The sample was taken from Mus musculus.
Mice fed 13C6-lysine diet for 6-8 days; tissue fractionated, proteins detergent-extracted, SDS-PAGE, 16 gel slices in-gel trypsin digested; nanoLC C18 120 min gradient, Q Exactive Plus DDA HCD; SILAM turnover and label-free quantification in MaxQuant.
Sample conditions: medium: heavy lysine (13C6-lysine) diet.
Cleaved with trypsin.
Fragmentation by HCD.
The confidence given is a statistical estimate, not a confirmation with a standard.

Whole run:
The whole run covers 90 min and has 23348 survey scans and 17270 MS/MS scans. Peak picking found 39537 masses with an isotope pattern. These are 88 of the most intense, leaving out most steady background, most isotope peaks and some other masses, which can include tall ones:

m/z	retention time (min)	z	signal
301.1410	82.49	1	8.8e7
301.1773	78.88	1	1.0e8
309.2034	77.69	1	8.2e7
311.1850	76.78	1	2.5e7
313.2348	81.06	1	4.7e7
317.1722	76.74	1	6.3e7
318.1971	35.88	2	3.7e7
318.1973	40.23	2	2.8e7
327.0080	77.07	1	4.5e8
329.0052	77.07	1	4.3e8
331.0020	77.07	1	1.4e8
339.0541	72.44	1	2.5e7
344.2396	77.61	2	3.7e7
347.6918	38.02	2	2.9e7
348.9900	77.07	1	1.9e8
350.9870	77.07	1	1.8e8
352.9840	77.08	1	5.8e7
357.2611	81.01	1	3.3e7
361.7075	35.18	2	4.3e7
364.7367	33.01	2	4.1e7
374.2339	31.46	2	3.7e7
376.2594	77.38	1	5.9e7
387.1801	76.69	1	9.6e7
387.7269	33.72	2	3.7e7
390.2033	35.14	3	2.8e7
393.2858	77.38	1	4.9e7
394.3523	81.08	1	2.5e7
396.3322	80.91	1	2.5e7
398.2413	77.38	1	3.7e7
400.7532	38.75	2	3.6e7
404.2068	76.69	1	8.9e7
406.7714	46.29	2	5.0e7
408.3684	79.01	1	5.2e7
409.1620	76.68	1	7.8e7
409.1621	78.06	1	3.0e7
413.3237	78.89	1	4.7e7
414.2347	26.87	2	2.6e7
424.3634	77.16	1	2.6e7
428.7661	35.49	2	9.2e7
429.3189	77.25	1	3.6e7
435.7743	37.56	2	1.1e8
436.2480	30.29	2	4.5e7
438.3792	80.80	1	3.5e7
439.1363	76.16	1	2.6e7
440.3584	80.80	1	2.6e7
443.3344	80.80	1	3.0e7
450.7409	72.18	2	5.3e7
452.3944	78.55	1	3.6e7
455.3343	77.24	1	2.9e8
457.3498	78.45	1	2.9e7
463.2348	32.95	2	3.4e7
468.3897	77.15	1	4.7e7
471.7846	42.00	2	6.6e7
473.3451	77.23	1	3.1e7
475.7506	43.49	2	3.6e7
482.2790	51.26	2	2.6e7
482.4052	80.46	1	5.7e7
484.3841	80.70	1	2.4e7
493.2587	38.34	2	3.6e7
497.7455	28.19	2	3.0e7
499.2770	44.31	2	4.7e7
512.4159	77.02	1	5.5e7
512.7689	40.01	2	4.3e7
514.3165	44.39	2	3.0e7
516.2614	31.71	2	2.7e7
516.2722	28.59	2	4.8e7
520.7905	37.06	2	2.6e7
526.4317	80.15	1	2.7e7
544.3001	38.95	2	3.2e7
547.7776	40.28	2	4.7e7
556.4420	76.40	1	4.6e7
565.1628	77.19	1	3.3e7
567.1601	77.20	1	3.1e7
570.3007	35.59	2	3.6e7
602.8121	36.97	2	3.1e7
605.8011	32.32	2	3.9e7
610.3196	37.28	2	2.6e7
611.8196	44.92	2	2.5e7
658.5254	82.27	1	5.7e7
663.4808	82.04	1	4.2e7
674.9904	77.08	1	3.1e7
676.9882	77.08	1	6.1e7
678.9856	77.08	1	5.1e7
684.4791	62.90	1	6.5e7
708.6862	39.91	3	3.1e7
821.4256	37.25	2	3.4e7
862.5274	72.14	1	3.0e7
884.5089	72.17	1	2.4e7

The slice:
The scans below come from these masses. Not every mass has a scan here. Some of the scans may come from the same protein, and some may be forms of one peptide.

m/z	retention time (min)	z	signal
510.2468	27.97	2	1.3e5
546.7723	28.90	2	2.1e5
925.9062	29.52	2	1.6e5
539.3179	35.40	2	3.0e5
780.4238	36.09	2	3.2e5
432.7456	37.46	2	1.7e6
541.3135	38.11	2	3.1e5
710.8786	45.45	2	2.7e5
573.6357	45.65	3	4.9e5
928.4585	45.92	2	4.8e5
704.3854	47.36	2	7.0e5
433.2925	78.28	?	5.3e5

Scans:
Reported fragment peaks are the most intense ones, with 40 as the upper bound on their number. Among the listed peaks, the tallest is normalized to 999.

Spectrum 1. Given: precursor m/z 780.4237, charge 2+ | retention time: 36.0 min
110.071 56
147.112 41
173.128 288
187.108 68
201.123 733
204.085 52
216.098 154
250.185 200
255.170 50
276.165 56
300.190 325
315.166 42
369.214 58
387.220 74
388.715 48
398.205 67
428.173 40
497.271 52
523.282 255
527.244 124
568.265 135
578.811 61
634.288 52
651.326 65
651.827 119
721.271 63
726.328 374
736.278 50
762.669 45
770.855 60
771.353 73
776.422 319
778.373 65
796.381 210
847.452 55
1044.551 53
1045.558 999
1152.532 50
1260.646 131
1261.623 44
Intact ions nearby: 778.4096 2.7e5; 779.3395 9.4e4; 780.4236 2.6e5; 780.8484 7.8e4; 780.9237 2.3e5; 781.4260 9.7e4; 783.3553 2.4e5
Top candidate: SLVSQPTAPNSEVPK[Label:13C(6)]
Estimated probability: 99%
Runners-up: none close
Protein: FERM, ARHGEF and pleckstrin domain-containing protein 1 (Farp1, F8VPU2)
Fragment matches: 250.185 y2 +PK[Label:13C(6)] | 776.422 y7 | 388.715 y7(2+) | 847.452 y8 +A | 1045.558 y10 +PT | 523.282 y10(2+) | 1260.646 y12 +SQ | 201.123 b2 +SL | 300.190 b3 +V | 387.220 b4 +S | 369.214 b4-H2O | 497.271 b5-H2O | 173.128 a2 | 187.108 int VS | 216.098 int SQ | 315.166 int VSQ | 428.173 int PNSE | 527.244 int PNSEV

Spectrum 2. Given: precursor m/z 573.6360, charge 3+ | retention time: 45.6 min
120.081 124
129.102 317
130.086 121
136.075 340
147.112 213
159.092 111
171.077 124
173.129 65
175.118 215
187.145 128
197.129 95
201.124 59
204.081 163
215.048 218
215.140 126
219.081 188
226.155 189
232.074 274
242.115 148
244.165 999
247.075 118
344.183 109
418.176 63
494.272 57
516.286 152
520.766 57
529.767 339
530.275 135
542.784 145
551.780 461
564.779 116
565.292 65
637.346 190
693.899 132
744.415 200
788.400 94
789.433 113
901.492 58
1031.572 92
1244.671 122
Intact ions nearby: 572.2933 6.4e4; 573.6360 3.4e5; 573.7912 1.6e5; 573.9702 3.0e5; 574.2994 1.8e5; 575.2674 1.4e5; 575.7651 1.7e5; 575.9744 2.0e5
Top candidate: AC[Carbamidomethyl]TLELGPHQSPALPK
Estimated probability: 90%
Runners-up: none close
Protein: FERM, ARHGEF and pleckstrin domain-containing protein 1 (Farp1, F8VPU2)
Fragment matches: 147.112 y1 +K | 244.165 y2 +P | 1031.572 y10 | 516.286 y10(2+) | 637.346 y12(2+) +EL | 693.899 y13(2+) +L | 744.415 y14(2+) +T | 232.074 b2 +AC[Carbamidomethyl] | 129.102 y1-H2O | 130.086 y1-NH3 | 226.155 y2-H2O | 204.081 a2 | 344.183 int TLE

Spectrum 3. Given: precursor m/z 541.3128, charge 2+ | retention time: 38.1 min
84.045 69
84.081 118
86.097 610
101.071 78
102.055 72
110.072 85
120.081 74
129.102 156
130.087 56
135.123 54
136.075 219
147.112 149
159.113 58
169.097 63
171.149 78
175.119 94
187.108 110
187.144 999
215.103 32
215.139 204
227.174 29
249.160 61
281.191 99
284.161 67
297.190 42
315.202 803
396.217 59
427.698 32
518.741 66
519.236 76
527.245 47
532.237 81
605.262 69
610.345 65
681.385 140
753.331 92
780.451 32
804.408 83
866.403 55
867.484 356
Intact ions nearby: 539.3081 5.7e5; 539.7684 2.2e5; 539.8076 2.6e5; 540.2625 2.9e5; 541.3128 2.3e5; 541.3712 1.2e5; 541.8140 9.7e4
Top candidate: TISVATLDGAK[Label:13C(6)]
Estimated probability: 99%
Runners-up: none close
Protein: Very low-density lipoprotein receptor (Vldlr, P98156)
Fragment matches: 281.191 y3 +GAK[Label:13C(6)] | 396.217 y4 +D | 610.345 y6 +TL | 681.385 y7 +A | 780.451 y8 +V | 867.484 y9 +S | 215.139 b2 +TI | 135.123 y1-H2O | 284.161 b3-H2O | 187.144 a2 | 159.113 int SV-CO | 169.097 int SV-H2O | 187.108 int SV | 86.097 imm L/I

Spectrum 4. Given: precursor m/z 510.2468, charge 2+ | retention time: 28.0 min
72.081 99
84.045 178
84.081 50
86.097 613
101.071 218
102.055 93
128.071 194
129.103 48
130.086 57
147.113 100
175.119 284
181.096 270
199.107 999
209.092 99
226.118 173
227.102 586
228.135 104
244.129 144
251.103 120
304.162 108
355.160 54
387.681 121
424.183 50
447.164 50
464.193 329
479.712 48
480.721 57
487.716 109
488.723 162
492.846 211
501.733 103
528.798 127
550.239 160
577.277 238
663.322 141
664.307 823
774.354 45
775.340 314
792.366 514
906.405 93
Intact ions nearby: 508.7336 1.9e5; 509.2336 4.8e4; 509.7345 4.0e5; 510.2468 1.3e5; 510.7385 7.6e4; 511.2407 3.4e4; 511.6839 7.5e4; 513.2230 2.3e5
Top candidate: INEISC[Carbamidomethyl]GAR
Estimated probability: 99%
Runners-up: none close
Protein: Very low-density lipoprotein receptor (Vldlr, P98156)
Fragment matches: 175.119 y1 +R | 550.239 y5 | 663.322 y6 +I | 792.366 y7 +E | 906.405 y8 +N | 228.135 b2 +IN | 774.354 b7 | 775.340 y7-NH3 | 387.681 y7-H2O(2+) | 501.733 p-NH3(2+) | 84.045 imm E-H2O | 86.097 imm L/I | 102.055 imm E

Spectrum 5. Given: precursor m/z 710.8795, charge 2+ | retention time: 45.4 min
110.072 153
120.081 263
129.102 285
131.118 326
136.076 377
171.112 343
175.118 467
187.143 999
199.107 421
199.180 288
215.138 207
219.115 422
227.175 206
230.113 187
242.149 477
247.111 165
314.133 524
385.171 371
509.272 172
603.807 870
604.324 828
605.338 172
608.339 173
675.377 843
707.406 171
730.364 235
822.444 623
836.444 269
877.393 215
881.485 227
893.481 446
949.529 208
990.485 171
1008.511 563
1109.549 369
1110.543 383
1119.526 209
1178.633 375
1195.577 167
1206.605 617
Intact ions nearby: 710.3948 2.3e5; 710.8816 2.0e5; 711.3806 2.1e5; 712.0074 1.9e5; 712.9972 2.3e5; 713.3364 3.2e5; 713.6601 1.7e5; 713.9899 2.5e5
Top candidate: TLPTDAFAGTSLAR
Estimated probability: 99%
Runners-up: none close
Protein: SLIT and NTRK-like protein 3 (Slitrk3, Q810B9)
Fragment matches: 175.118 y1 +R | 675.377 y7 | 822.444 y8 +F | 893.481 y9 +A | 1008.511 y10 +D | 1109.549 y11 +T | 1206.605 y12 +P | 603.807 y12(2+) | 215.138 b2 +TL | 187.143 a2 | 171.112 int PT-CO | 199.107 int PT | 230.113 int AGT | 314.133 int PTD | 385.171 int PTDA | 120.081 imm F | 1110.543 y11 isotope

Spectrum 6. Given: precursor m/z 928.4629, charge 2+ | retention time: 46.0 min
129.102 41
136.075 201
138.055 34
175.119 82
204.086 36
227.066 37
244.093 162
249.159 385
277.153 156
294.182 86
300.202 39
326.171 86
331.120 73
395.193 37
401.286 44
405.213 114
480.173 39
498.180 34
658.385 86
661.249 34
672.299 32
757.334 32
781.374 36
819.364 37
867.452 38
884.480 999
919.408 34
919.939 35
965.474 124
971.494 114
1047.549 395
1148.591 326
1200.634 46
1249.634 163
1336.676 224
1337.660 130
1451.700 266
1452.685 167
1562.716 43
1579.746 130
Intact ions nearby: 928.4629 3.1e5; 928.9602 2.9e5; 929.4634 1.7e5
Top candidate: YIQDSTTYPEQELLR
Estimated probability: 99%
Runners-up: none close
Protein: Small G protein signaling modulator 1 (Sgsm1, Q8BPQ7)
Fragment matches: 175.119 y1 +R | 401.286 y3 +LL | 658.385 y5 +QE | 884.480 y7 +PE | 1047.549 y8 +Y | 1148.591 y9 +T | 1249.634 y10 +T | 1336.676 y11 +S | 1451.700 y12 +D | 1579.746 y13 +Q | 277.153 b2 +YI | 405.213 b3 +Q | 867.452 y7-NH3 | 1562.716 y13-NH3 | 781.374 y13-H2O(2+) | 249.159 a2 | 919.939 p-NH3(2+) | 244.093 int QD | 136.075 imm Y

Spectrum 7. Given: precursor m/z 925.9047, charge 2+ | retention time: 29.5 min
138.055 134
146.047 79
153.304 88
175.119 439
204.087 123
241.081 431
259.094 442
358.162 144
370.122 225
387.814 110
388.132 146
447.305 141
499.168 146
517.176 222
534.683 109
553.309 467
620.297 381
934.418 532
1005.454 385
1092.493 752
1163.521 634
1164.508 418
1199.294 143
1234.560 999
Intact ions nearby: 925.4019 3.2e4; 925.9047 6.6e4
Top candidate: EEEEVAASAAQDTGATDR selected as M+1
Estimated probability: 99%
Runners-up: none close
Protein: SLIT and NTRK-like protein 3 (Slitrk3, Q810B9)
Fragment matches: 175.119 y1 +R | 620.297 y6 | 934.418 y9 +AQD | 1005.454 y10 +A | 1092.493 y11 +S | 1163.521 y12 +A | 1234.560 y13 +A | 259.094 b2 +EE | 388.132 b3 +E | 517.176 b4 +E | 241.081 b2-H2O | 370.122 b3-H2O | 499.168 b4-H2O | 358.162 int EEV

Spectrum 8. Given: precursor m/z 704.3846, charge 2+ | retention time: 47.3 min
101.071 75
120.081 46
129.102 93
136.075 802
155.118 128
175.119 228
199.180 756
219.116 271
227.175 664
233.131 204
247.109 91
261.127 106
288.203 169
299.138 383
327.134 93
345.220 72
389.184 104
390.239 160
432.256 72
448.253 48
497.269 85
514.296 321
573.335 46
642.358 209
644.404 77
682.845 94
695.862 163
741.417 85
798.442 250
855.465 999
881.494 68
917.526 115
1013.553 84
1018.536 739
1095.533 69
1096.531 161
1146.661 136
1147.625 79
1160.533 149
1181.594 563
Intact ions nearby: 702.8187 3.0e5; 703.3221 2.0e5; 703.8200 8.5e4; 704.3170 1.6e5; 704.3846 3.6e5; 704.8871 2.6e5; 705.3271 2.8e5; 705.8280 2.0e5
Top candidate: LIYYGGVQPEIR
Estimated probability: 99%
Runners-up: none close
Protein: Small G protein signaling modulator 1 (Sgsm1, Q8BPQ7)
Fragment matches: 175.119 y1 +R | 288.203 y2 +I | 514.296 y4 +PE | 642.358 y5 +Q | 741.417 y6 +V | 798.442 y7 +G | 855.465 y8 +G | 1018.536 y9 +Y | 1181.594 y10 +Y | 227.175 b2 +LI | 390.239 b3 +Y | 497.269 y4-NH3 | 199.180 a2 | 695.862 p-NH3(2+) | 299.138 int YY-CO | 327.134 int YY | 101.071 imm Q | 136.075 imm Y

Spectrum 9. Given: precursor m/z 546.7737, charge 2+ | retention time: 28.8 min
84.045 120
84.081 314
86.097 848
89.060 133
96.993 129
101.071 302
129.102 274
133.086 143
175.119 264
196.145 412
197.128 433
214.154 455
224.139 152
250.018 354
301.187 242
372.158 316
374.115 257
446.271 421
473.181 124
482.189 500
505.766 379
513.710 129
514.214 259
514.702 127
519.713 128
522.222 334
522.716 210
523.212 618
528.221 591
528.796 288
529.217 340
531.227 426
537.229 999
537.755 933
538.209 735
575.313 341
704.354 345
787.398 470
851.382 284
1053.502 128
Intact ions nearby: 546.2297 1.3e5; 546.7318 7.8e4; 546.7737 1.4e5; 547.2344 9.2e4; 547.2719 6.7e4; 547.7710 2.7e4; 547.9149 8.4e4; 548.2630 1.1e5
Top candidate: QIM[Oxidation]EEAVTR
Estimated probability: 99%
Runners-up: none close
Protein: Small G protein signaling modulator 1 (Sgsm1, Q8BPQ7) (or a close relative)
Fragment matches: 175.119 y1 +R | 446.271 y4 +AVT | 575.313 y5 +E | 704.354 y6 +E | 851.382 y7 +M[Oxidation] | 787.398 y7-CH4SO | 224.139 b2-H2O | 372.158 b3-NH3 | 101.071 a1 | 214.154 a2 | 537.755 p-H2O(2+) | 84.045 imm E-H2O | 86.097 imm L/I

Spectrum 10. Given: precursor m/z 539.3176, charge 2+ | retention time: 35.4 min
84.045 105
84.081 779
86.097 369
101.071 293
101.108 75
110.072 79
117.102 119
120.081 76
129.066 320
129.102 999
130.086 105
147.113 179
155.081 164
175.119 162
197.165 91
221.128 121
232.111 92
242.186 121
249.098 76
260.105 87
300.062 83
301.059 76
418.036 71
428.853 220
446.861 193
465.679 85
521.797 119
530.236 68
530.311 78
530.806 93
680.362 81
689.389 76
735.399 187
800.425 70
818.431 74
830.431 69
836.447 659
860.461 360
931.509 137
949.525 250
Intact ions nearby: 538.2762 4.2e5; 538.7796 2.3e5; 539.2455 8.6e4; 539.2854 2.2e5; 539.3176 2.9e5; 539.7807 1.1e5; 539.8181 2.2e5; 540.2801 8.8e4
Top candidate: KLTSTSAITR
Estimated probability: 99%
Runners-up: none close
Protein: Phosphofurin acidic cluster sorting protein 1 (Pacs1, Q8K212)
Fragment matches: 175.119 y1 +R | 735.399 y7 | 836.447 y8 +T | 949.525 y9 +L | 242.186 b2 +KL | 689.389 b7 | 818.431 y8-H2O | 101.108 a1 | 530.311 p-H2O(2+) | 530.806 p-NH3(2+) | 84.081 imm K-NH3 | 86.097 imm L/I

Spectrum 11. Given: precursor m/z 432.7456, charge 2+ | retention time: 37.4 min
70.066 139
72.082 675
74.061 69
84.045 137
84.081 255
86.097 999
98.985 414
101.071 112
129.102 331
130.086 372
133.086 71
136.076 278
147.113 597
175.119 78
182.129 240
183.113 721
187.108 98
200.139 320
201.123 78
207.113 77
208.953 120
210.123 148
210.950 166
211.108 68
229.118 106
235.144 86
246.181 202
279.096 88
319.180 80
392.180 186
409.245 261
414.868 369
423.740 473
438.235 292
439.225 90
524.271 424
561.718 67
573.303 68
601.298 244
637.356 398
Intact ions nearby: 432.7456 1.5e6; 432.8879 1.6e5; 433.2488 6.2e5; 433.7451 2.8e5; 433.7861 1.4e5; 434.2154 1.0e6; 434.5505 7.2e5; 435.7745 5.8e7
Top candidate: QVLDYVK
Estimated probability: 99%
Runners-up: none close
Protein: FERM, ARHGEF and pleckstrin domain-containing protein 1 (Farp1, F8VPU2)
Fragment matches: 147.113 y1 +K | 246.181 y2 +V | 409.245 y3 +Y | 524.271 y4 +D | 637.356 y5 +L | 319.180 y5(2+) | 129.102 y1-H2O | 130.086 y1-NH3 | 210.123 b2-H2O | 211.108 b2-NH3 | 438.235 b4-H2O | 601.298 b5-H2O | 101.071 a1 | 200.139 a2 | 423.740 p-H2O(2+) | 201.123 int LD-CO | 229.118 int LD | 279.096 int DY | 392.180 int LDY | 72.082 imm V | 84.045 imm Q-NH3 | 84.081 imm K-NH3 | 86.097 imm L/I | 136.076 imm Y

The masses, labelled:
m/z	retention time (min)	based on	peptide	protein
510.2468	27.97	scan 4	INEISC[Carbamidomethyl]GAR	Vldlr
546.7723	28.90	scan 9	QIM[Oxidation]EEAVTR	Sgsm1 (or a close relative)
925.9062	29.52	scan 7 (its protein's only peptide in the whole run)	EEEEVAASAAQDTGATDR selected as M+1	Slitrk3 (rests on one peptide)
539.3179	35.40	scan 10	KLTSTSAITR	Pacs1
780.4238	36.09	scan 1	SLVSQPTAPNSEVPK[Label:13C(6)]	Farp1
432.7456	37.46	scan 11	QVLDYVK	Farp1
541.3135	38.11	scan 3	TISVATLDGAK[Label:13C(6)]	Vldlr
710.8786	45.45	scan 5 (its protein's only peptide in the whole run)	TLPTDAFAGTSLAR	Slitrk3 (rests on one peptide)
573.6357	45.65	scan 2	AC[Carbamidomethyl]TLELGPHQSPALPK	Farp1
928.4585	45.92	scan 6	YIQDSTTYPEQELLR	Sgsm1
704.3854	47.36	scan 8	LIYYGGVQPEIR	Sgsm1
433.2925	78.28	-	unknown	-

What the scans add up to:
- Scans 1, 2 and 11: 3 peptides of FERM, ARHGEF and pleckstrin domain-containing protein 1 (Farp1, F8VPU2). These scans cover residues 346-352, 373-387 and 417-432 of its 1048 residues.
- Scans 3 and 4: 2 peptides of Very low-density lipoprotein receptor (Vldlr, P98156). These scans cover residues 115-123 and 536-546 of its 873 residues.
- Scans 5 and 7: 2 peptides of SLIT and NTRK-like protein 3 (Slitrk3, Q810B9). These scans cover residues 519-532 and 761-778 of its 980 residues.
- Scans 6, 8 and 9: 3 peptides of Small G protein signaling modulator 1 (Sgsm1, Q8BPQ7). These scans cover residues 24-32 and 542-568 of its 1093 residues. 1 of the peptides could also come from a close relative.